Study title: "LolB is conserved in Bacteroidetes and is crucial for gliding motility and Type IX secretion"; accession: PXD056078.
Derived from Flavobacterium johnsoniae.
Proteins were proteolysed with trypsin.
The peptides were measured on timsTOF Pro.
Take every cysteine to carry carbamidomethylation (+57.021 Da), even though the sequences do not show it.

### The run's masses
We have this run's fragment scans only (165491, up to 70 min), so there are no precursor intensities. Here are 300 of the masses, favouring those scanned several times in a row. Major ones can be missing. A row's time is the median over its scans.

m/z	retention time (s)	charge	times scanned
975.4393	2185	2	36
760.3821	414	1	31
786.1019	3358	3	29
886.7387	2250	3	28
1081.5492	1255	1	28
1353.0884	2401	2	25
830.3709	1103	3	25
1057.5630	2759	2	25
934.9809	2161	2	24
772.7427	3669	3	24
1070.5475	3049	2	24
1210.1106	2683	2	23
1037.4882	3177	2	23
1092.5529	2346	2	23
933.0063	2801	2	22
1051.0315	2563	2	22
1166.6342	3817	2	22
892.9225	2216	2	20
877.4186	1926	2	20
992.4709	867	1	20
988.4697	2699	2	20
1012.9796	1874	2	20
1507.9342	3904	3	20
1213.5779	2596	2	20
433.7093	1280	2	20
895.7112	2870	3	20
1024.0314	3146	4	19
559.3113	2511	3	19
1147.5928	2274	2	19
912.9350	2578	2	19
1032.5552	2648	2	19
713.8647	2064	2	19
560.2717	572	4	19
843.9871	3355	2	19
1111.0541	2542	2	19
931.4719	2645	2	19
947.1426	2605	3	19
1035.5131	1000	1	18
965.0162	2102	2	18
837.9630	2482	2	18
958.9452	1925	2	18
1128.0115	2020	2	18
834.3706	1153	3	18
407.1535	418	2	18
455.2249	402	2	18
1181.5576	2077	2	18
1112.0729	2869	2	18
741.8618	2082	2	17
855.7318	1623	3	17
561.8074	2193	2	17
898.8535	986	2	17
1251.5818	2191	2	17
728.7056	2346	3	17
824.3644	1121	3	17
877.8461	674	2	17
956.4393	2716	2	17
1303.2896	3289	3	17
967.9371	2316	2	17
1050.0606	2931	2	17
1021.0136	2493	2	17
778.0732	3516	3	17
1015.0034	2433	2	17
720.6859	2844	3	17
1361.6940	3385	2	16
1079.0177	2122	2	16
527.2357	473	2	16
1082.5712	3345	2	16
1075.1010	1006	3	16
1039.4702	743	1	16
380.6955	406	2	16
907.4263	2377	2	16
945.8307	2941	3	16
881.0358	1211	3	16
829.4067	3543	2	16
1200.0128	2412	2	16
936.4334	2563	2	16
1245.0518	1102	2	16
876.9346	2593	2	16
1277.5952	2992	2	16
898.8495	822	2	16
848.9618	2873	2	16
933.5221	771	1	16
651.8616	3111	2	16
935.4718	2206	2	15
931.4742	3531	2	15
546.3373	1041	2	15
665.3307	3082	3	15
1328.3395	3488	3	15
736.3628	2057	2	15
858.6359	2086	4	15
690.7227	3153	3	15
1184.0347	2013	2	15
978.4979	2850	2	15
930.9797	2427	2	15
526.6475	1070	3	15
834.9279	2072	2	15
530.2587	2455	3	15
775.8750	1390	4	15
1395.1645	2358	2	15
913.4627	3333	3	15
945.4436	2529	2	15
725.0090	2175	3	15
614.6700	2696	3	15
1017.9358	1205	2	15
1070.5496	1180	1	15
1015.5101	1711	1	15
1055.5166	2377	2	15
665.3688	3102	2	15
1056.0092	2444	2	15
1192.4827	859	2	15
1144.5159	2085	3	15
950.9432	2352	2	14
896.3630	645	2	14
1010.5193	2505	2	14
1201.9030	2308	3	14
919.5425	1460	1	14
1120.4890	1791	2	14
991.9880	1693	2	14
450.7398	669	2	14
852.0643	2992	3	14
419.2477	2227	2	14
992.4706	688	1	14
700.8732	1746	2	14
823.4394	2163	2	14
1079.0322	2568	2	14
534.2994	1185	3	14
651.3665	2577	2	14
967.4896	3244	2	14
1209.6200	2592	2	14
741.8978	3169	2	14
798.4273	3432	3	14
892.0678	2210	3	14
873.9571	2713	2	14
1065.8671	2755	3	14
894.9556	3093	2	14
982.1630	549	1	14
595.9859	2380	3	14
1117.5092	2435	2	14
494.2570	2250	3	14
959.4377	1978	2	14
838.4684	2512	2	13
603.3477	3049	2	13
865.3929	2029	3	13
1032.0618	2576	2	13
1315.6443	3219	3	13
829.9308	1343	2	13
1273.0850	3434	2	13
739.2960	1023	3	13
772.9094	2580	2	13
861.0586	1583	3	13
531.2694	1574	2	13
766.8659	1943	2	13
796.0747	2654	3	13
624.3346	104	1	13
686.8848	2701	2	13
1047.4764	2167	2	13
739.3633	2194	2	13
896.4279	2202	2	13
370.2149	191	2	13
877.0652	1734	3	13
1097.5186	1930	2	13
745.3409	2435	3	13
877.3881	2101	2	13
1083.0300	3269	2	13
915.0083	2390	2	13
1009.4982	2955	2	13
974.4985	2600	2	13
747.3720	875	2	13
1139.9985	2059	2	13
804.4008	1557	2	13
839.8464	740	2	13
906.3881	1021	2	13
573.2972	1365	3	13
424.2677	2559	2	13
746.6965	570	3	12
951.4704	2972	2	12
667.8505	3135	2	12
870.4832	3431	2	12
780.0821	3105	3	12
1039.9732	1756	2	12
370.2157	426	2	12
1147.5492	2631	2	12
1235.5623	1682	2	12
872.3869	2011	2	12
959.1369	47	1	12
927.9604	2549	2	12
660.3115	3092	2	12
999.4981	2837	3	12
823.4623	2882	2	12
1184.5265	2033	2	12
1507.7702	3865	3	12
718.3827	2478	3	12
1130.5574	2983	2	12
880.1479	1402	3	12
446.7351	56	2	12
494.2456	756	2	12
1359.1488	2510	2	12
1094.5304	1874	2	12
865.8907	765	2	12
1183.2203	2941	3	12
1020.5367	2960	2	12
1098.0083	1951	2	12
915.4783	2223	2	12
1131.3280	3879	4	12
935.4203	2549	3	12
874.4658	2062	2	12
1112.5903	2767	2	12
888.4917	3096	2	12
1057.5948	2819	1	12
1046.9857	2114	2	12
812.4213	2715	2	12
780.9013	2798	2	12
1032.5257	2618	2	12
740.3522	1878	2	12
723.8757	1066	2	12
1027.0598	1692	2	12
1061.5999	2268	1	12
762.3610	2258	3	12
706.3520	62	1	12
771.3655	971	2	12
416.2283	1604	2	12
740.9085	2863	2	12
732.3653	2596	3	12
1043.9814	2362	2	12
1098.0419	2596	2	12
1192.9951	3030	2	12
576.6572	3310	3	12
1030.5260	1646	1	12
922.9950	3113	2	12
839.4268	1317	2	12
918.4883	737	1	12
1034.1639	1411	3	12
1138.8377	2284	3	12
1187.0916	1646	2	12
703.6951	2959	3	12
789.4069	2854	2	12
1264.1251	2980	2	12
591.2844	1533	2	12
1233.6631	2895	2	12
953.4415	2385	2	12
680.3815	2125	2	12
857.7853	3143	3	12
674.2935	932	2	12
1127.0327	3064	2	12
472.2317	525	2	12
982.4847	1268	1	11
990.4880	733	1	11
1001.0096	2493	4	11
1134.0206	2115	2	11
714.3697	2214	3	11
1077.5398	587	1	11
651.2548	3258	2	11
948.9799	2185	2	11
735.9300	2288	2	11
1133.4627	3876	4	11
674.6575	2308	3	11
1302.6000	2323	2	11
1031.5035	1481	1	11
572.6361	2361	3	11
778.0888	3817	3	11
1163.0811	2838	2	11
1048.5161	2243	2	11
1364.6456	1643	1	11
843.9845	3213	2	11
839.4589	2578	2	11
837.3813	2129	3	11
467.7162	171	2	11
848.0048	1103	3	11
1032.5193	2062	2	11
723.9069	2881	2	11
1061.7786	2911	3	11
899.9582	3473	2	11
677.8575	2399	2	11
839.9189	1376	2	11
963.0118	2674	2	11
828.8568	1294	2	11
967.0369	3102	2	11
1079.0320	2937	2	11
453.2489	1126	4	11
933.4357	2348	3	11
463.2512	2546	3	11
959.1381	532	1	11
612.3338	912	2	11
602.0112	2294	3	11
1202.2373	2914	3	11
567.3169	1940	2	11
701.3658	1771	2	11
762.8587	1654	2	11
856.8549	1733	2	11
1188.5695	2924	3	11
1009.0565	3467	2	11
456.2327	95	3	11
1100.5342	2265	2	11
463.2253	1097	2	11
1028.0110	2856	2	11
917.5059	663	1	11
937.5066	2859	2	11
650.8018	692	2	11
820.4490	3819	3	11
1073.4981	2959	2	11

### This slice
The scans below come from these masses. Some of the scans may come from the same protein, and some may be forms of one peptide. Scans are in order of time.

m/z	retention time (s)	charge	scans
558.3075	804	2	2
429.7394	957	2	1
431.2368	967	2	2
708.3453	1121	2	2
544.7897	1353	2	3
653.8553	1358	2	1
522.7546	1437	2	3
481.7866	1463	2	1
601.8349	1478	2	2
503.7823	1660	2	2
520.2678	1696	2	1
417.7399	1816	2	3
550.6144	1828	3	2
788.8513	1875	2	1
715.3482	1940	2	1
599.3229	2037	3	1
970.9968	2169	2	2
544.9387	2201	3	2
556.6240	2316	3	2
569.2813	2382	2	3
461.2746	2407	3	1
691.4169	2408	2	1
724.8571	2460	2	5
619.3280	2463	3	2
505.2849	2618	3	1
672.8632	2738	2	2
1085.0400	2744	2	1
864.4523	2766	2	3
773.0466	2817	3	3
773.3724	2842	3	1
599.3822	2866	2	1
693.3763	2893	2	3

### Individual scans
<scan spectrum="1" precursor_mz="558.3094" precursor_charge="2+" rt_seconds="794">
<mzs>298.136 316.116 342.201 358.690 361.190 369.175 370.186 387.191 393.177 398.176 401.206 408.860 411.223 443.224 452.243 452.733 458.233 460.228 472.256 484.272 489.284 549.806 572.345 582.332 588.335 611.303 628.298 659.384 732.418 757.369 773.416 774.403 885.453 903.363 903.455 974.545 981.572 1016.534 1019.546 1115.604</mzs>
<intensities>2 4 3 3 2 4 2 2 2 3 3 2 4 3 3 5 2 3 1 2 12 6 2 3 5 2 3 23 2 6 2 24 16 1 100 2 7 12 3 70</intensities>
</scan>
First choice: VIEDAVGREK 99%
From: Aminopeptidase N (Fjoh_1551, A5FJN6)
Peak identities: {"342.201": "b3", "443.224": "y8-H2O²⁺", "472.256": "y4-NH3", "489.284": "y4", "588.335": "y5", "659.384": "y6", "757.369": "y7-NH3", "774.403": "y7", "885.453": "y8-H2O", "903.455": "y8", "1016.534": "y9", "1115.604": "precursor"}

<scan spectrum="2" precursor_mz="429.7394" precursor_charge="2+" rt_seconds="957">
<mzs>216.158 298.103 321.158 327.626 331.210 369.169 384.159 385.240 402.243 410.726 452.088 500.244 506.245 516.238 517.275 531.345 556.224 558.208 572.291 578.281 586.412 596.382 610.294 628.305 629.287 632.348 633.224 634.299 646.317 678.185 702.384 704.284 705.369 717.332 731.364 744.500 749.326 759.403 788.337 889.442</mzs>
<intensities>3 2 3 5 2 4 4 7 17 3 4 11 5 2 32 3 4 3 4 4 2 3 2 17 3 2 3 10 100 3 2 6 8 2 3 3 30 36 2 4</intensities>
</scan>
Relative to scan 1, the neutral mass is about 257.14 Da lighter. Shifted by that mass: that scan's y6 to 402.243 (y4 here), y7 to 517.275 (y5 here), y8 to 646.317 (y6 here), y9 to 759.403 (y7 here).
First choice: VIEDAVGR 99%
From: Aminopeptidase N (Fjoh_1551, A5FJN6)
Peak identities: {"331.210": "y3", "402.243": "y4", "500.244": "y5-NH3", "517.275": "y5", "628.305": "y6-H2O", "629.287": "y6-NH3", "646.317": "y6", "759.403": "y7"}

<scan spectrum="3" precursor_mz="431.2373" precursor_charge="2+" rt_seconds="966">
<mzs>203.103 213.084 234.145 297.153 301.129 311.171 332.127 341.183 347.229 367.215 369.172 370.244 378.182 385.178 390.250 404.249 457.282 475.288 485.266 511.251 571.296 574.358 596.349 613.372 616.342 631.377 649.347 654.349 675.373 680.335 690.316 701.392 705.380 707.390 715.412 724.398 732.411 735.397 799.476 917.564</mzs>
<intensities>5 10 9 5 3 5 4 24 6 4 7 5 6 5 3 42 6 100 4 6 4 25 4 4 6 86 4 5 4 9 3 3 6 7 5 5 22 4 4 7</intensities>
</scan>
First choice: ETGVAGLSK 99%
From: Aminopeptidase N (Fjoh_1551, A5FJN6)
Peak identities: {"203.103": "a2", "213.084": "b2-H2O", "234.145": "y2", "347.229": "y3", "404.249": "y4", "457.282": "y5-H2O", "475.288": "y5", "574.358": "y6", "613.372": "y7-H2O", "631.377": "y7"}

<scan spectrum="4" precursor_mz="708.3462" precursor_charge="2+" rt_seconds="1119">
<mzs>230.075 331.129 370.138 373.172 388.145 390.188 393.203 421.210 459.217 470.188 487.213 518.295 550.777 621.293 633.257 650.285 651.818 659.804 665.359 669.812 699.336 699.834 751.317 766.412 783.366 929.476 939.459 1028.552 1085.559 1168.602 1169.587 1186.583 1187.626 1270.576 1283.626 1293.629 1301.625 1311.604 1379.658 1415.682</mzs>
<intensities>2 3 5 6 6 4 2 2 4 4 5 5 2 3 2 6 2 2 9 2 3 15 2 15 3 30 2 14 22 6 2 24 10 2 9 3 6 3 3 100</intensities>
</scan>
First choice: NDTGVYTFKQDK 99%
From: Aminopeptidase N (Fjoh_1551, A5FJN6)
Peak identities: {"230.075": "b2", "331.129": "b3", "370.138": "b4-H2O", "373.172": "y3-NH3", "388.145": "b4", "421.210": "int(TGVY)", "459.217": "a5", "470.188": "b5-NH3", "487.213": "b5", "518.295": "y4", "633.257": "b6-NH3", "650.285": "b6", "665.359": "y5", "699.336": "precursor-H2O²⁺", "699.834": "precursor-NH3²⁺", "751.317": "b7", "766.412": "y6", "929.476": "y7", "1028.552": "y8", "1085.559": "y9", "1168.602": "y10-H2O", "1169.587": "y10-NH3", "1283.626": "y11-H2O", "1301.625": "y11", "1415.682": "precursor"}

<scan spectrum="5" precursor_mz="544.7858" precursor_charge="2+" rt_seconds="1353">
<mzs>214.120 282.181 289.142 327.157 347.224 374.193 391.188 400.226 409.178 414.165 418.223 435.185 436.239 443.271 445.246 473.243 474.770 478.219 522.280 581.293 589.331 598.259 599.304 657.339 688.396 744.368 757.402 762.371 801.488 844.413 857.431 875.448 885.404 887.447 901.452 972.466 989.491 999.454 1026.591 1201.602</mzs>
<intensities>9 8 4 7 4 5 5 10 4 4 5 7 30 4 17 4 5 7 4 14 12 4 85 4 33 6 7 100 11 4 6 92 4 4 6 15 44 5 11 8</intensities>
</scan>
First choice: VNIYYSTTK 99%
From: Aminopeptidase N (Fjoh_1551, A5FJN6)
Peak identities: {"214.120": "b2", "414.165": "int(YYS)", "418.223": "y4-H2O", "436.239": "y4", "473.243": "b4-NH3", "581.293": "y5-H2O", "599.304": "y5", "762.371": "y6", "857.431": "y7-H2O", "875.448": "y7", "972.466": "y8-NH3", "989.491": "y8"}

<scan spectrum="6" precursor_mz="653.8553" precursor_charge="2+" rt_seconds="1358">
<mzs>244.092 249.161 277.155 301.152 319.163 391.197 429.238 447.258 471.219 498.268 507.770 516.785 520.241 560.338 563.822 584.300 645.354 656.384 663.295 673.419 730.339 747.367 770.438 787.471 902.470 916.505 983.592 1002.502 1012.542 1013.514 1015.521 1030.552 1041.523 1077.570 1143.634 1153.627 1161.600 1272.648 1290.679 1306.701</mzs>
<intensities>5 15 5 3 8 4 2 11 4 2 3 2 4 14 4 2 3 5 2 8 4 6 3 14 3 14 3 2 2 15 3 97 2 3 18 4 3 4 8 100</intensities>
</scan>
First choice: YINENLIKGDK 99%
From: Aminopeptidase N (Fjoh_1551, A5FJN6)
Peak identities: {"244.092": "int(NE)", "249.161": "a2", "277.155": "b2", "301.152": "y3-H2O", "319.163": "y3", "391.197": "b3", "429.238": "y4-H2O", "447.258": "y4", "471.219": "int(INEN)", "520.241": "b4", "560.338": "y5", "673.419": "y6", "730.339": "b6-NH3", "747.367": "b6", "770.438": "y7-NH3", "787.471": "y7", "916.505": "y8", "1012.542": "y9-H2O", "1013.514": "y9-NH3", "1030.552": "y9", "1143.634": "y10", "1306.701": "precursor"}

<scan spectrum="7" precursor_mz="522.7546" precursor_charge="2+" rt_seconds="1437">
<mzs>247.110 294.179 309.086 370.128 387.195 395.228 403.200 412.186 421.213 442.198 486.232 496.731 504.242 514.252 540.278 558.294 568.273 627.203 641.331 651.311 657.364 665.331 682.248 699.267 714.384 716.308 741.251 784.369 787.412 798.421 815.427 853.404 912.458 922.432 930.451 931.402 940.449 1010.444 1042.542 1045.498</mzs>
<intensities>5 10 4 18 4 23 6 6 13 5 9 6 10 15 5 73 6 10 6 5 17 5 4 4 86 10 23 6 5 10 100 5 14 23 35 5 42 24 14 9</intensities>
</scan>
Relative to scan 4, this peptide measures about 371.18 Da lighter. Shifted by that mass: scan 4's y5 to 294.179 (y2 here), y6 to 395.228 (y3 here), y7 to 558.294 (y4 here), y8 to 657.364 (y5 here), y9 to 714.384 (y6 here).
First choice: NDTGVYTFK 99%
From: Aminopeptidase N (Fjoh_1551, A5FJN6)
Peak identities: {"294.179": "y2", "395.228": "y3", "412.186": "int(YTF)", "540.278": "y4-H2O", "558.294": "y4", "657.364": "y5", "714.384": "y6", "815.427": "y7", "912.458": "y8-H2O", "930.451": "y8"}

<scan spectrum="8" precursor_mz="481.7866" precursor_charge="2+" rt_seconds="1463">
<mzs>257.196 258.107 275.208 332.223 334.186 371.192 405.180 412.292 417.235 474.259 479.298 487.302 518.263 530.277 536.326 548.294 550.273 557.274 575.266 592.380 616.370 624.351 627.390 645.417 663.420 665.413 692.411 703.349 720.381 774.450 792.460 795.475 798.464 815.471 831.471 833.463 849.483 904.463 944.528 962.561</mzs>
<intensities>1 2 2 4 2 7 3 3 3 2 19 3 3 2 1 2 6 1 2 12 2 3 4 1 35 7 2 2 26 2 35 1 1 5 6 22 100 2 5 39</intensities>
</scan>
First choice: IGEAIFGKK 99%
From: Aminopeptidase N (Fjoh_1551, A5FJN6)
Peak identities: {"257.196": "y2-H2O", "258.107": "int(GEA)", "275.208": "y2", "371.192": "b4", "479.298": "y4", "592.380": "y5", "663.420": "y6", "774.450": "y7-H2O", "792.460": "y7", "831.471": "y8-H2O", "849.483": "y8", "962.561": "precursor"}

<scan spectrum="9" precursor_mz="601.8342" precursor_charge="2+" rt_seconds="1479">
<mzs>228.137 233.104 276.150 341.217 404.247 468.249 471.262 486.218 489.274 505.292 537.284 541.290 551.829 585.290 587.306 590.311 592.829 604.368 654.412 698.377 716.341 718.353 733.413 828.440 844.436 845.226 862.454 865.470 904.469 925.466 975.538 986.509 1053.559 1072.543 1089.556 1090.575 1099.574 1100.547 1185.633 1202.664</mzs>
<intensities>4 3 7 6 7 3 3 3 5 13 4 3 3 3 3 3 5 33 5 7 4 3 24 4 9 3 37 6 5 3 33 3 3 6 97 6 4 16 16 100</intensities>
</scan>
First choice: INLEEVTKEK 99%
From: Smr domain-containing protein (SAMN05444388_105254, A0A1M5P6Y6)
Peak identities: {"228.137": "b2", "276.150": "y2", "341.217": "b3", "404.247": "y3", "486.218": "int(NLEE)", "505.292": "y4", "592.829": "precursor-H2O²⁺", "604.368": "y5", "698.377": "b6", "733.413": "y6", "844.436": "y7-H2O", "862.454": "y7", "975.538": "y8", "1072.543": "y9-NH3", "1202.664": "precursor"}

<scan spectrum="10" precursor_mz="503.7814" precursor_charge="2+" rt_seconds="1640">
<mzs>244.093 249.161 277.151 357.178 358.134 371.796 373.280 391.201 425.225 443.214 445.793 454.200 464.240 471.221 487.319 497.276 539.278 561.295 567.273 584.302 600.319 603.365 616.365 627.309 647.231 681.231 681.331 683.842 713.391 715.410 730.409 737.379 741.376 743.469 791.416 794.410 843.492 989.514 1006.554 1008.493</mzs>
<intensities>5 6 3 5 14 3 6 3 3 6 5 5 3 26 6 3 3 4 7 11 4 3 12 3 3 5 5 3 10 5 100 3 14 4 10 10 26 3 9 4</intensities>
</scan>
Against scan 6, this peptide measures about 300.15 Da lighter. Recurring here: scan 6's b2 and b3. Moved by the same mass: that scan's y6 to 373.280 (y3 here), y7 to 487.319 (y4 here), y8 to 616.365 (y5 here), y9 to 730.409 (y6 here), y10 to 843.492 (y7 here).
First choice: YINENLIK 99%
From: Aminopeptidase N (Fjoh_1551, A5FJN6)
Peak identities: {"244.093": "int(NE)", "249.161": "a2", "277.151": "b2", "357.178": "int(INE)", "358.134": "int(NEN)", "373.280": "y3", "391.201": "b3", "471.221": "int(INEN)", "487.319": "y4", "616.365": "y5", "730.409": "y6", "843.492": "y7", "1006.554": "precursor"}

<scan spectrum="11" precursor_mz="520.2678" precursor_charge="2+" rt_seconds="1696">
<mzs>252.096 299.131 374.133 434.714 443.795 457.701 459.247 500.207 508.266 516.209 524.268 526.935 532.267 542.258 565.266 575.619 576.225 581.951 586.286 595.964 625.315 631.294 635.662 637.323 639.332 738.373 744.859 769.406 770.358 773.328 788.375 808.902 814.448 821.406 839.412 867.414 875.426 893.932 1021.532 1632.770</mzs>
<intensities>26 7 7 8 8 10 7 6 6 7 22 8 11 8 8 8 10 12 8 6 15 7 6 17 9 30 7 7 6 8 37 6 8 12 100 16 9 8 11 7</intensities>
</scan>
First choice: SITTEDFVK 90%
From: Aminopeptidase N (Fjoh_1551, A5FJN6)
Peak identities: {"532.267": "b5", "637.323": "y5", "738.373": "y6", "821.406": "y7-H2O", "839.412": "y7", "875.426": "b8-H2O"}

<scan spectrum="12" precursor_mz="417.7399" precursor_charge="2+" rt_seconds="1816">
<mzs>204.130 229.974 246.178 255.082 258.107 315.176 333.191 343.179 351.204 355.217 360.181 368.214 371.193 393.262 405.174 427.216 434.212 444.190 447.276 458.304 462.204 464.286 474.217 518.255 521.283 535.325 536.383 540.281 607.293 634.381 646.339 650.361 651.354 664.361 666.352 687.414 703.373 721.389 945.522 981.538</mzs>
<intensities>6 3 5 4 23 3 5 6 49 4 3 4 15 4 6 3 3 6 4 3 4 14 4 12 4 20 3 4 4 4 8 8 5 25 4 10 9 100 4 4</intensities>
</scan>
Compared with scan 8, the neutral mass is about 128.09 Da lighter. Recurring here: scan 8's b4. Shifted by that mass: that scan's y4 to 351.204 (y3 here), y5 to 464.286 (y4 here), y6 to 535.325 (y5 here), y7 to 664.361 (y6 here), y8 to 721.389 (y7 here).
First choice: IGEAIFGK 99%
From: Aminopeptidase N (Fjoh_1551, A5FJN6)
Peak identities: {"258.107": "int(GEA)", "333.191": "y3-H2O", "351.204": "y3", "371.193": "b4", "464.286": "y4", "535.325": "y5", "664.361": "y6", "703.373": "y7-H2O", "721.389": "y7"}

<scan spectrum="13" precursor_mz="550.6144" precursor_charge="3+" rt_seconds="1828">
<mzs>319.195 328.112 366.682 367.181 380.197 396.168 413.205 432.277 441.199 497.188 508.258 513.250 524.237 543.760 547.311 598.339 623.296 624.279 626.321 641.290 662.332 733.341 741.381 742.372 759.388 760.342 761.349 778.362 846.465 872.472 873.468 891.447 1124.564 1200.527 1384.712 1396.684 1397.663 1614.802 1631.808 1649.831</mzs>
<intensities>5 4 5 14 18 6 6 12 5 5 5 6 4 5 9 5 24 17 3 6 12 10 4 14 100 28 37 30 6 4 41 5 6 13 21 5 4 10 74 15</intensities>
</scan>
First choice: QHFIDHLPDDITAK 99%
From: Aminopeptidase N (Fjoh_1551, A5FJN6)
Peak identities: {"319.195": "y3", "328.112": "int(PDD)", "380.197": "y7²⁺", "396.168": "b3-NH3", "432.277": "y4", "441.199": "int(LPDD)", "543.760": "b9-NH3²⁺", "547.311": "y5", "623.296": "b5-H2O", "624.279": "b5-NH3", "662.332": "y6", "741.381": "y7-H2O", "759.388": "y7", "778.362": "b6", "872.472": "y8", "891.447": "b7", "1124.564": "y10", "1384.712": "y12", "1649.831": "precursor"}

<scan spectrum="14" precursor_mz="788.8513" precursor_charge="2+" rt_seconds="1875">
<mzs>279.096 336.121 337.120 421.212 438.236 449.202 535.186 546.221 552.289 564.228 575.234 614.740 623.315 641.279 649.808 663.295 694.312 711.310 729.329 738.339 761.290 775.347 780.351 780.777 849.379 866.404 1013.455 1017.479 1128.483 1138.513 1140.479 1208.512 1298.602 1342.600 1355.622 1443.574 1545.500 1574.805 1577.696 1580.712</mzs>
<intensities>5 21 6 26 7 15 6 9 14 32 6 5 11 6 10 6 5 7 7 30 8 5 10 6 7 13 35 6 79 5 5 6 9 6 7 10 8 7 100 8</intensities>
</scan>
First choice: YDGIDFQDANYQK 99%
From: Smr domain-containing protein (SAMN05444388_105254, A0A1M5P6Y6)
Peak identities: {"279.096": "b2", "336.121": "b3", "421.212": "y3-NH3", "438.236": "y3", "449.202": "b4", "546.221": "b5-H2O", "564.228": "b5", "623.315": "y5", "641.279": "y11-NH3²⁺", "649.808": "y11²⁺", "711.310": "b6", "738.339": "y6", "780.351": "precursor-NH3²⁺", "849.379": "y7-NH3", "866.404": "y7", "1013.455": "y8", "1128.483": "y9", "1298.602": "y11"}

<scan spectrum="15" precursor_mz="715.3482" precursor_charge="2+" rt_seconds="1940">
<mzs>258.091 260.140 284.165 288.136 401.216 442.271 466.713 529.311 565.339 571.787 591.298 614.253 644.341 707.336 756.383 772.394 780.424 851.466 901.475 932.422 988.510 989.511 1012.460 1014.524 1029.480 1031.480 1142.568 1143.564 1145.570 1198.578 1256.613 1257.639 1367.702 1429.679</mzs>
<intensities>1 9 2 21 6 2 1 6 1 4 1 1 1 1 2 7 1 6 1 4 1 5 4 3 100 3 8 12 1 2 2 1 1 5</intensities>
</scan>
First choice: TWIPCQDSPGIR 99%
From: Aminopeptidase N (Fjoh_1551, A5FJN6)
Peak identities: {"258.091": "int(PC)", "260.140": "a2", "288.136": "b2", "401.216": "b3", "442.271": "y4", "466.713": "y8²⁺", "529.311": "y5", "571.787": "y10²⁺", "644.341": "y6", "772.394": "y7", "932.422": "y8", "1012.460": "y9-NH3", "1029.480": "y9", "1142.568": "y10", "1143.564": "y10 isotope"}

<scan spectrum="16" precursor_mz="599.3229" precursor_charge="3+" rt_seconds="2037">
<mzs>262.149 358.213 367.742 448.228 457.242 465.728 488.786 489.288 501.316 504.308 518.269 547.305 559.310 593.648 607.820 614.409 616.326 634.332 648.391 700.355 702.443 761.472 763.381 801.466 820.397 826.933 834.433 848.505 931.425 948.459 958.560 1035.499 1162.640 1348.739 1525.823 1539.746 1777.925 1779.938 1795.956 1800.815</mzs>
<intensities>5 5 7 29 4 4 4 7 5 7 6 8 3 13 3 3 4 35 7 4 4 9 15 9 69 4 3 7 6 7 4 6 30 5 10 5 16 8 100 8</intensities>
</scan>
First choice: KKPFLFSQGESVWSR 99%
From: Aminopeptidase N (Fjoh_1551, A5FJN6)
Peak identities: {"262.149": "y2", "358.213": "int(PFL)", "448.228": "y3", "465.728": "y8-H2O²⁺", "488.786": "b8²⁺", "501.316": "b4", "547.305": "y4", "593.648": "precursor-NH3³⁺", "614.409": "b5", "616.326": "y5-H2O", "634.332": "y5", "761.472": "b6", "763.381": "y6", "820.397": "y7", "834.433": "y14²⁺", "848.505": "b7", "931.425": "y8-NH3", "948.459": "y8", "958.560": "b8-H2O", "1035.499": "y9", "1162.640": "b10", "1348.739": "b12", "1539.746": "y13", "1795.956": "precursor"}

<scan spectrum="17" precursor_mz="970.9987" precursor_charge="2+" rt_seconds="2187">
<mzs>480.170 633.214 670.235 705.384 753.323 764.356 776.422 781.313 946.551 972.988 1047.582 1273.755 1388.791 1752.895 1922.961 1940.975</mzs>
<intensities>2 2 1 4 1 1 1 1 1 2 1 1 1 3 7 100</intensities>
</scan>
First choice: GMSNYDILTLQTETAKR 90%
From: Smr domain-containing protein (SAMN05444388_105254, A0A1M5P6Y6)
Peak identities: {"705.384": "y6", "753.323": "a7", "776.422": "y13²⁺", "781.313": "b7", "1047.582": "y9", "1273.755": "y11", "1388.791": "y12", "1752.895": "y15", "1940.975": "precursor"}

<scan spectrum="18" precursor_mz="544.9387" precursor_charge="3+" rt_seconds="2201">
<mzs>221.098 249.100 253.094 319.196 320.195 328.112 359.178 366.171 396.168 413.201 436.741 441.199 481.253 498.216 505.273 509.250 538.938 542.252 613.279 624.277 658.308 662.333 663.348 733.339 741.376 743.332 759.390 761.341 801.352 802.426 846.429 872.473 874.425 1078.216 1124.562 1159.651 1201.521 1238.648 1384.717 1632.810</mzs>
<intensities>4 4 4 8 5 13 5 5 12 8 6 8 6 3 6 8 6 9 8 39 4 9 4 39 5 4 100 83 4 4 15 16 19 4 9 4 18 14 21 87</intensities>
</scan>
Relative to scan 13, this peptide measures about 17.03 Da lighter. The peaks in common include that scan's y3, y6, y7, y8, y10 and y12. Shifted by that mass: scan 13's b6 to 761.341, b7 to 874.425.
First choice: (pyro)-QHFIDHLPDDITAK 99%
From: Aminopeptidase N (Fjoh_1551, A5FJN6)
Peak identities: {"249.100": "b2", "253.094": "int(DH)", "319.196": "y3", "328.112": "int(PDD)", "396.168": "b3", "436.741": "y8²⁺", "441.199": "int(LPDD)", "505.273": "y9²⁺", "509.250": "b4", "538.938": "precursor-H2O³⁺", "624.277": "b5", "662.333": "y6", "733.339": "a6", "741.376": "y7-H2O", "743.332": "b6-H2O", "759.390": "y7", "761.341": "b6", "846.429": "a7", "872.473": "y8", "874.425": "b7", "1124.562": "y10", "1201.521": "b10", "1384.717": "y12", "1632.810": "precursor"}

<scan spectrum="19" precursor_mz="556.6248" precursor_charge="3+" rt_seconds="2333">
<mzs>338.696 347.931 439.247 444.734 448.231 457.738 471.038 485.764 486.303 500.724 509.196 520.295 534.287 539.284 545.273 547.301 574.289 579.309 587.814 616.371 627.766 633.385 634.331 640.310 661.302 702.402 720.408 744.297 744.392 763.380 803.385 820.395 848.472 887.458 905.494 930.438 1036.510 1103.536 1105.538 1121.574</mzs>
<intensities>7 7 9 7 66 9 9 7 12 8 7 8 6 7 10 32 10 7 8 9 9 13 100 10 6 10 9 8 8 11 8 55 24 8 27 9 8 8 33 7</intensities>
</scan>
Against scan 16, this peptide measures about 128.09 Da lighter. The peaks in common include scan 16's y3, y4, y5, y6 and y7. Moved by the same mass: that scan's b5 to 486.303 (b4 here), b6 to 633.385 (b5 here), b7 to 720.408 (b6 here).
First choice: KPFLFSQGESVWSR 99%
From: Aminopeptidase N (Fjoh_1551, A5FJN6)
Peak identities: {"444.734": "b8-NH3²⁺", "448.231": "y3", "486.303": "b4", "547.301": "y4", "633.385": "b5", "634.331": "y5", "702.402": "b6-H2O", "720.408": "b6", "763.380": "y6", "820.395": "y7", "848.472": "b7", "905.494": "b8", "930.438": "y8-H2O", "1103.536": "b10-H2O", "1121.574": "b10"}

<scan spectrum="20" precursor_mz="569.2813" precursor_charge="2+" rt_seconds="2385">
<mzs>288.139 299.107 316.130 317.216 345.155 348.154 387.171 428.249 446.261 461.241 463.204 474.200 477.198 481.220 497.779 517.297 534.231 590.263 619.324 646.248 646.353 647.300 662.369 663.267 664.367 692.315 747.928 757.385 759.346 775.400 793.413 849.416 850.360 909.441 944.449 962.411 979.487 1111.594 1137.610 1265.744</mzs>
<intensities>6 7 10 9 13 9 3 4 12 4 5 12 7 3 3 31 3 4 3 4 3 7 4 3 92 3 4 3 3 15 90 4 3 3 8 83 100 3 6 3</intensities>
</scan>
First choice: SAWEFAELGK 99%
From: Aminopeptidase N (Fjoh_1551, A5FJN6)
Peak identities: {"316.130": "int(WE)", "317.216": "y3", "345.155": "b3", "348.154": "int(EFA)", "428.249": "y4-H2O", "446.261": "y4", "461.241": "int(FAEL)", "474.200": "b4", "477.198": "int(EFAE)", "517.297": "y5", "534.231": "int(AWEF)", "646.353": "y6-H2O", "664.367": "y6", "775.400": "y7-H2O", "793.413": "y7", "979.487": "y8"}

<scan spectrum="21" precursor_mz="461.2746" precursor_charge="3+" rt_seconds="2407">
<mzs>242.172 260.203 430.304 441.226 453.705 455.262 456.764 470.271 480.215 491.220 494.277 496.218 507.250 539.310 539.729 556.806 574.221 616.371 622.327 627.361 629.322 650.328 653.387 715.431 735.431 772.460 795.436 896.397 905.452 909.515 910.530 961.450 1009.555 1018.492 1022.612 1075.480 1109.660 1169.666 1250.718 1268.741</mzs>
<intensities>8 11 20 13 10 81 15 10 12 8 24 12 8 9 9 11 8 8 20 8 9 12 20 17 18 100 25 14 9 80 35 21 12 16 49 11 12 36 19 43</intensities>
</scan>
First choice: IVFIHGVGEGILK 90%
From: Smr domain-containing protein (SAMN05444388_105254, A0A1M5P6Y6)
Peak identities: {"430.304": "y4", "455.262": "y9²⁺", "616.371": "y6", "715.431": "y7", "772.460": "y8", "909.515": "y9", "1009.555": "b10", "1022.612": "y10", "1169.666": "y11", "1250.718": "y12-H2O", "1268.741": "y12"}

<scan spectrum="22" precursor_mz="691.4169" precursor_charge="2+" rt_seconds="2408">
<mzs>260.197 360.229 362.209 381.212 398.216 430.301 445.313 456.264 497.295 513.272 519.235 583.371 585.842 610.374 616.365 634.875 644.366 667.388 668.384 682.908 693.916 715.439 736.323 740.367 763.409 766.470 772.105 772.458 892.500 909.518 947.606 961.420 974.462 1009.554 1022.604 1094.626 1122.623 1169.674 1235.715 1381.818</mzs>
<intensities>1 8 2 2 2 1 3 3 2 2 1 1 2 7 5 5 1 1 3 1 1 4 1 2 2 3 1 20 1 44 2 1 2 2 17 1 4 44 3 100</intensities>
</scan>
Same neutral mass as scan 21, at another charge and at about the same time. Recurring here: that scan's b10, y4, y6, y7, y8, y9, y10 and y11.
First choice: IVFIHGVGEGILK 99%
From: Smr domain-containing protein (SAMN05444388_105254, A0A1M5P6Y6)
Peak identities: {"260.197": "y2", "360.229": "b3", "430.301": "y4", "610.374": "b5", "616.365": "y6", "634.875": "y12²⁺", "667.388": "b6", "682.908": "precursor-NH3²⁺", "715.439": "y7", "766.470": "b7", "772.458": "y8", "892.500": "y9-NH3", "909.518": "y9", "1009.554": "b10", "1022.604": "y10", "1122.623": "b11", "1169.674": "y11", "1235.715": "b12", "1381.818": "precursor"}

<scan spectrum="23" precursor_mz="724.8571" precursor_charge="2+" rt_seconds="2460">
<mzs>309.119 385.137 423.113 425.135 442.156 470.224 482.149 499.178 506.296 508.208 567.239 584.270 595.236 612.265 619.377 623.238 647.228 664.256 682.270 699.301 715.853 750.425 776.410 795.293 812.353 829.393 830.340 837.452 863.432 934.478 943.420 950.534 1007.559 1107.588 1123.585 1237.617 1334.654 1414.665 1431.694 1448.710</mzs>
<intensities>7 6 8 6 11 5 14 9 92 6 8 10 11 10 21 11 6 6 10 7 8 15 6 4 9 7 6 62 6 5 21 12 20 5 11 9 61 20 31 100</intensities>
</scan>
First choice: NPDDGISMIPYVK 99%
From: Aminopeptidase N (Fjoh_1551, A5FJN6)
Peak identities: {"309.119": "b3-H2O", "385.137": "int(PDDG)", "425.135": "b4-NH3", "442.156": "b4", "482.149": "b5-NH3", "499.178": "b5", "506.296": "y4", "584.270": "a6", "595.236": "b6-NH3", "612.265": "b6", "619.377": "y5", "682.270": "b7-NH3", "699.301": "b7", "715.853": "precursor-H2O²⁺", "750.425": "y6", "830.340": "b8", "837.452": "y7", "943.420": "b9", "950.534": "y8", "1007.559": "y9", "1237.617": "y11", "1334.654": "y12", "1448.710": "precursor"}

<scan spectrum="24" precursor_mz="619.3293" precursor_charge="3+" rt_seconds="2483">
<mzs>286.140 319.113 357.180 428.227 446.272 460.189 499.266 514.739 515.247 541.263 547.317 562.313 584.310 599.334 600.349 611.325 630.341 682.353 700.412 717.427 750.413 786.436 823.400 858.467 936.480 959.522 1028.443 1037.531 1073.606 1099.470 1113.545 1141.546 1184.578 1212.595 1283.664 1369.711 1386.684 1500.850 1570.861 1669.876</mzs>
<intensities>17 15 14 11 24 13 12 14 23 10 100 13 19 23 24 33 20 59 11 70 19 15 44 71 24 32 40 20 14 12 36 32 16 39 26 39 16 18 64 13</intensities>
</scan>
First choice: DAVALQWLTPAQTADKK 90%
From: Aminopeptidase N (Fjoh_1551, A5FJN6)
Peak identities: {"286.140": "b3", "357.180": "b4", "428.227": "int(LQW)", "499.266": "int(ALQW)", "562.313": "y5", "750.413": "y13²⁺", "858.467": "y8", "959.522": "y9", "1369.711": "y12-NH3", "1570.861": "y14"}

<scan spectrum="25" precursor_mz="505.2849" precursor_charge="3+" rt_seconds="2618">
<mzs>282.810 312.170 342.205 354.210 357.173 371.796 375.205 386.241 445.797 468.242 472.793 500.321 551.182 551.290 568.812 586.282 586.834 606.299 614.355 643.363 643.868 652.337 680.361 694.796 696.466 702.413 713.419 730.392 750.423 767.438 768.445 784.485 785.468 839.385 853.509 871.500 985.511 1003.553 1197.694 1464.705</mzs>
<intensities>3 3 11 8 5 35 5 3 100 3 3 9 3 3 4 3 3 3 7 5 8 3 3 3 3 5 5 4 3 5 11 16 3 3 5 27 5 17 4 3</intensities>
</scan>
First choice: DLLAVMSAVNPQKK 99%
From: Aminopeptidase N (Fjoh_1551, A5FJN6)
Peak identities: {"342.205": "b3", "386.241": "y3-NH3", "500.321": "y4", "586.834": "y11²⁺", "614.355": "y5", "643.363": "y12²⁺", "713.419": "y6", "730.392": "b7", "767.438": "y7-NH3", "871.500": "y8", "985.511": "y9-NH3"}

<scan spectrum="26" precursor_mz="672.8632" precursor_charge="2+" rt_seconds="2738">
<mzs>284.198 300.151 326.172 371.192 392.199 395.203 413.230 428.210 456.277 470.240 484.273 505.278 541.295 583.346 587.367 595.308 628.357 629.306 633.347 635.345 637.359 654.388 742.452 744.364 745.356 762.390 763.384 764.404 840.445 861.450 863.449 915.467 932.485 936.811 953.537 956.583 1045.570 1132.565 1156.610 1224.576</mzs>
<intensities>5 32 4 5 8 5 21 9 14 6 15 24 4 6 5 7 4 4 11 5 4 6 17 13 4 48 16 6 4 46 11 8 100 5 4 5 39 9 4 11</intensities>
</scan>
First choice: GLELAVEQIMNK 99%
From: TLP18.3, Psb32 and MOLO-1 founding protein of phosphatase (SAMN05444388_102212, A0A1M5IRN7)
Peak identities: {"284.198": "int(LAV)", "300.151": "b3", "371.192": "int(EQI)", "392.199": "y3", "484.273": "b5", "505.278": "y4", "583.346": "b6", "633.347": "y5", "635.345": "y11-H2O²⁺", "744.364": "y6-H2O", "745.356": "y6-NH3", "762.390": "y6", "840.445": "b8", "861.450": "y7", "915.467": "y8-NH3", "932.485": "y8", "953.537": "b9", "1045.570": "y9", "1156.610": "y10-H2O"}

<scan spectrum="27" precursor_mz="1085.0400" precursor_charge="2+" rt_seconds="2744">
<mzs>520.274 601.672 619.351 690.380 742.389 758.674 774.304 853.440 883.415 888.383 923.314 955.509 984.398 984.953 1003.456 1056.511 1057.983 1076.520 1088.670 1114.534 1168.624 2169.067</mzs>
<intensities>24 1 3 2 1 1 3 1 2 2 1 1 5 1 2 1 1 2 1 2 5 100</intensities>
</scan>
First choice: LSDNDTQNIITTYAVPEFK 90%
From: TLP18.3, Psb32 and MOLO-1 founding protein of phosphatase (SAMN05444388_102212, A0A1M5IRN7)
Peak identities: {"520.274": "y4", "619.351": "y5", "690.380": "y6", "853.440": "y7", "1076.520": "precursor-NH3²⁺", "1114.534": "b10", "1168.624": "y10", "2169.067": "precursor"}

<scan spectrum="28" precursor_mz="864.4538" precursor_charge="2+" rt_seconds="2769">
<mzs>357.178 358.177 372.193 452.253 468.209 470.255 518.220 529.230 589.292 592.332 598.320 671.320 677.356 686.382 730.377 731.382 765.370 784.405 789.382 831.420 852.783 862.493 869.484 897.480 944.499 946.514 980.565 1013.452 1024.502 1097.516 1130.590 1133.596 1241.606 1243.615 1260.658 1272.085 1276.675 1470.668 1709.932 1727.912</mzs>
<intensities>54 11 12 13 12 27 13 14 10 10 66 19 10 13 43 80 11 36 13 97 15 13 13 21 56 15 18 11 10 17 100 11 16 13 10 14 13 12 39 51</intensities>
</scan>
First choice: DAVALQWLTPAQTADK 90%
From: Aminopeptidase N (Fjoh_1551, A5FJN6)
Peak identities: {"357.178": "b4", "452.253": "b5-H2O", "470.255": "b5", "598.320": "b6", "677.356": "y12-H2O²⁺", "730.377": "y7", "784.405": "b7", "831.420": "y8", "869.484": "a8", "897.480": "b8", "944.499": "y9", "1130.590": "y10", "1241.606": "y11-NH3", "1276.675": "b12-H2O"}

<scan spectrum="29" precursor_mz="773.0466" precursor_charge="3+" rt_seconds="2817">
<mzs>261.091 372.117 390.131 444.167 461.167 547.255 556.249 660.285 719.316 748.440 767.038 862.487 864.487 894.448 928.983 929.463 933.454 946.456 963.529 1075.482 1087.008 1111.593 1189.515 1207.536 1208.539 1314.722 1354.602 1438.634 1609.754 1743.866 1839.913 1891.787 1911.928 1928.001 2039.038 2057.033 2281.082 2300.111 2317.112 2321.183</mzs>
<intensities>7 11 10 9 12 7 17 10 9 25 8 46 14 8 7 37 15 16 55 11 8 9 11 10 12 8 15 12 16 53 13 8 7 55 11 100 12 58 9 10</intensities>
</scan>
First choice: EMEAIDKEFNFTNGGNFIIK 90%
From: Aminopeptidase N (Fjoh_1551, A5FJN6)
Peak identities: {"261.091": "b2", "372.117": "b3-H2O", "390.131": "b3", "461.167": "b4", "547.255": "b9²⁺", "556.249": "b5-H2O", "719.316": "b12-H2O²⁺", "748.440": "y7", "767.038": "precursor-H2O³⁺", "862.487": "y8", "928.983": "y16²⁺", "963.529": "y9", "1075.482": "b9-H2O", "1189.515": "b10-H2O", "1207.536": "b10", "1208.539": "b10 isotope", "1354.602": "b11", "1438.634": "b12-NH3", "1743.866": "y15", "1839.913": "y16-NH3", "1928.001": "y17", "2039.038": "y18-H2O", "2057.033": "y18", "2317.112": "precursor"}

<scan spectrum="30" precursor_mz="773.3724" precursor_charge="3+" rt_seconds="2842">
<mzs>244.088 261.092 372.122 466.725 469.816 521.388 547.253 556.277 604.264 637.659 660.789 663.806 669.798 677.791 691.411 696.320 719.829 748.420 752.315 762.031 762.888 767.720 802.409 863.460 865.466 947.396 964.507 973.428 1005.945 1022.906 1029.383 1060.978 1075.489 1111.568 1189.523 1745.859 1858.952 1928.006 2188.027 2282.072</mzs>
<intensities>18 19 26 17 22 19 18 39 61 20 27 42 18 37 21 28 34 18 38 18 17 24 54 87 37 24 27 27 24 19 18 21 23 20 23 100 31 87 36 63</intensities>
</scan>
Compared with scan 29, this peptide measures about 0.98 Da heavier. Recurring here: scan 29's b2 and b9²⁺. Moved by the same mass: scan 29's y8 to 863.460, y9 to 964.507.
First choice: EMEAIDKEFNFTN(deam)GGNFIIK 90%
From: Aminopeptidase N (Fjoh_1551, A5FJN6)
Peak identities: {"261.092": "b2", "372.122": "b3-H2O", "547.253": "b9²⁺", "604.264": "b10²⁺", "677.791": "b11²⁺", "691.411": "y6", "863.460": "y8", "964.507": "y9", "973.428": "b17²⁺", "1075.489": "b9-H2O", "1111.568": "y10", "1189.523": "b10-H2O"}

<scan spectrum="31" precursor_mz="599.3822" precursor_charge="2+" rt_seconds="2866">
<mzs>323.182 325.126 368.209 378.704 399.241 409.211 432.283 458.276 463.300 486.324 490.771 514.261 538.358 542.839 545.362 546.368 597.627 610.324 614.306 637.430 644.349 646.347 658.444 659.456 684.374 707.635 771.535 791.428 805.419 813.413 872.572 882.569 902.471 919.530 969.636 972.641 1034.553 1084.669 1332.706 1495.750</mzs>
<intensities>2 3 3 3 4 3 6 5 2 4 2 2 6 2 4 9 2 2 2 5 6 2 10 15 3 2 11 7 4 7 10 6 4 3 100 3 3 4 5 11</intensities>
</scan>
First choice: LDPTILIVVSK 99%
From: TLP18.3, Psb32 and MOLO-1 founding protein of phosphatase (SAMN05444388_102212, A0A1M5IRN7)
Peak identities: {"409.211": "b4-H2O", "432.283": "y4", "538.358": "int(PTILI)", "542.839": "y10²⁺", "545.362": "y5", "637.430": "int(PTILIV)", "658.444": "y6", "771.535": "y7", "872.572": "y8", "969.636": "y9", "1084.669": "y10"}

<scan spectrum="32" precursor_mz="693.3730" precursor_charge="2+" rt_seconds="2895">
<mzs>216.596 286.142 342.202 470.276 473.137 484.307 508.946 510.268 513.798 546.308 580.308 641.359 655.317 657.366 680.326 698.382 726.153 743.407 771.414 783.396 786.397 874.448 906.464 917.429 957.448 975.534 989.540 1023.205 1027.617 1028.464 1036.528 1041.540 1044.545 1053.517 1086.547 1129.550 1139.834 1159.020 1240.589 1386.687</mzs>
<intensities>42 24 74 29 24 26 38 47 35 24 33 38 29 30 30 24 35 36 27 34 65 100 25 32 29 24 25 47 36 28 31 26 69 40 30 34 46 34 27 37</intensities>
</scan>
First choice: DLLAVMSAVNPQK 90%
From: Aminopeptidase N (Fjoh_1551, A5FJN6)
Peak identities: {"342.202": "b3", "743.407": "y7", "783.396": "b8-H2O", "874.448": "y8", "1044.545": "y10"}

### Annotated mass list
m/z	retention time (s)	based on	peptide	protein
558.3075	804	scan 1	VIEDAVGREK	Aminopeptidase N (A5FJN6)
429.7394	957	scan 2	VIEDAVGR	Aminopeptidase N (A5FJN6)
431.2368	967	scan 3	ETGVAGLSK	Aminopeptidase N (A5FJN6)
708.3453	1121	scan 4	NDTGVYTFKQDK	Aminopeptidase N (A5FJN6)
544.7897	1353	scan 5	VNIYYSTTK	Aminopeptidase N (A5FJN6)
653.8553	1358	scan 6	YINENLIKGDK	Aminopeptidase N (A5FJN6)
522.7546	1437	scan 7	NDTGVYTFK	Aminopeptidase N (A5FJN6)
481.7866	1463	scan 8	IGEAIFGKK	Aminopeptidase N (A5FJN6)
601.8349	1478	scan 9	INLEEVTKEK	Smr domain-containing protein (A0A1M5P6Y6)
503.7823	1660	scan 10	YINENLIK	Aminopeptidase N (A5FJN6)
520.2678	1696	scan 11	SITTEDFVK	Aminopeptidase N (A5FJN6)
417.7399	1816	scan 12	IGEAIFGK	Aminopeptidase N (A5FJN6)
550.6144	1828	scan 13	QHFIDHLPDDITAK	Aminopeptidase N (A5FJN6)
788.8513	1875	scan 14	YDGIDFQDANYQK	Smr domain-containing protein (A0A1M5P6Y6)
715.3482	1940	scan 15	TWIPCQDSPGIR	Aminopeptidase N (A5FJN6)
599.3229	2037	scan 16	KKPFLFSQGESVWSR	Aminopeptidase N (A5FJN6)
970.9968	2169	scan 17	GMSNYDILTLQTETAKR	Smr domain-containing protein (A0A1M5P6Y6)
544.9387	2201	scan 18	(pyro)-QHFIDHLPDDITAK	Aminopeptidase N (A5FJN6)
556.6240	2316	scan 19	KPFLFSQGESVWSR	Aminopeptidase N (A5FJN6)
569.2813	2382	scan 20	SAWEFAELGK	Aminopeptidase N (A5FJN6)
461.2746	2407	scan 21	IVFIHGVGEGILK	Smr domain-containing protein (A0A1M5P6Y6)
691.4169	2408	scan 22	IVFIHGVGEGILK	Smr domain-containing protein (A0A1M5P6Y6)
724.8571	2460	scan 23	NPDDGISMIPYVK	Aminopeptidase N (A5FJN6)
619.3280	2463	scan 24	DAVALQWLTPAQTADKK	Aminopeptidase N (A5FJN6)
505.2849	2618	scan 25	DLLAVMSAVNPQKK	Aminopeptidase N (A5FJN6)
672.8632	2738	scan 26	GLELAVEQIMNK	TLP18.3, Psb32 and MOLO-1 founding protein of phosphatase (A0A1M5IRN7)
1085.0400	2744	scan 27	LSDNDTQNIITTYAVPEFK	TLP18.3, Psb32 and MOLO-1 founding protein of phosphatase (A0A1M5IRN7)
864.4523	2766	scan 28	DAVALQWLTPAQTADK	Aminopeptidase N (A5FJN6)
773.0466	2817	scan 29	EMEAIDKEFNFTNGGNFIIK	Aminopeptidase N (A5FJN6)
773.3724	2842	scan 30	EMEAIDKEFNFTN(deam)GGNFIIK	Aminopeptidase N (A5FJN6)
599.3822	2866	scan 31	LDPTILIVVSK	TLP18.3, Psb32 and MOLO-1 founding protein of phosphatase (A0A1M5IRN7)
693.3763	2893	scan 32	DLLAVMSAVNPQK	Aminopeptidase N (A5FJN6)

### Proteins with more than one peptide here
- Scans 1, 2, 3, 4, 5, 6, 7, 8, 10, 11, 12, 13, 15, 16, 18, 19, 20, 23, 24, 25, 28, 29, 30 and 32: 22 peptides of Aminopeptidase N (Fjoh_1551, A5FJN6). These scans cover residues 122-173, 185-210, 245-254, 343-351, 388-400, 407-416, 432-451, 492-500 and 509-542 of its 615 residues.
- Scans 9, 14, 17, 21 and 22: 4 peptides of Smr domain-containing protein (SAMN05444388_105254, A0A1M5P6Y6). These scans cover residues 60-69, 105-121, 134-146 and 156-168 of its 183 residues.
- Scans 26, 27 and 31: 3 peptides of TLP18.3, Psb32 and MOLO-1 founding protein of phosphatase (SAMN05444388_102212, A0A1M5IRN7). These scans cover residues 104-114, 131-149 and 156-167 of its 171 residues.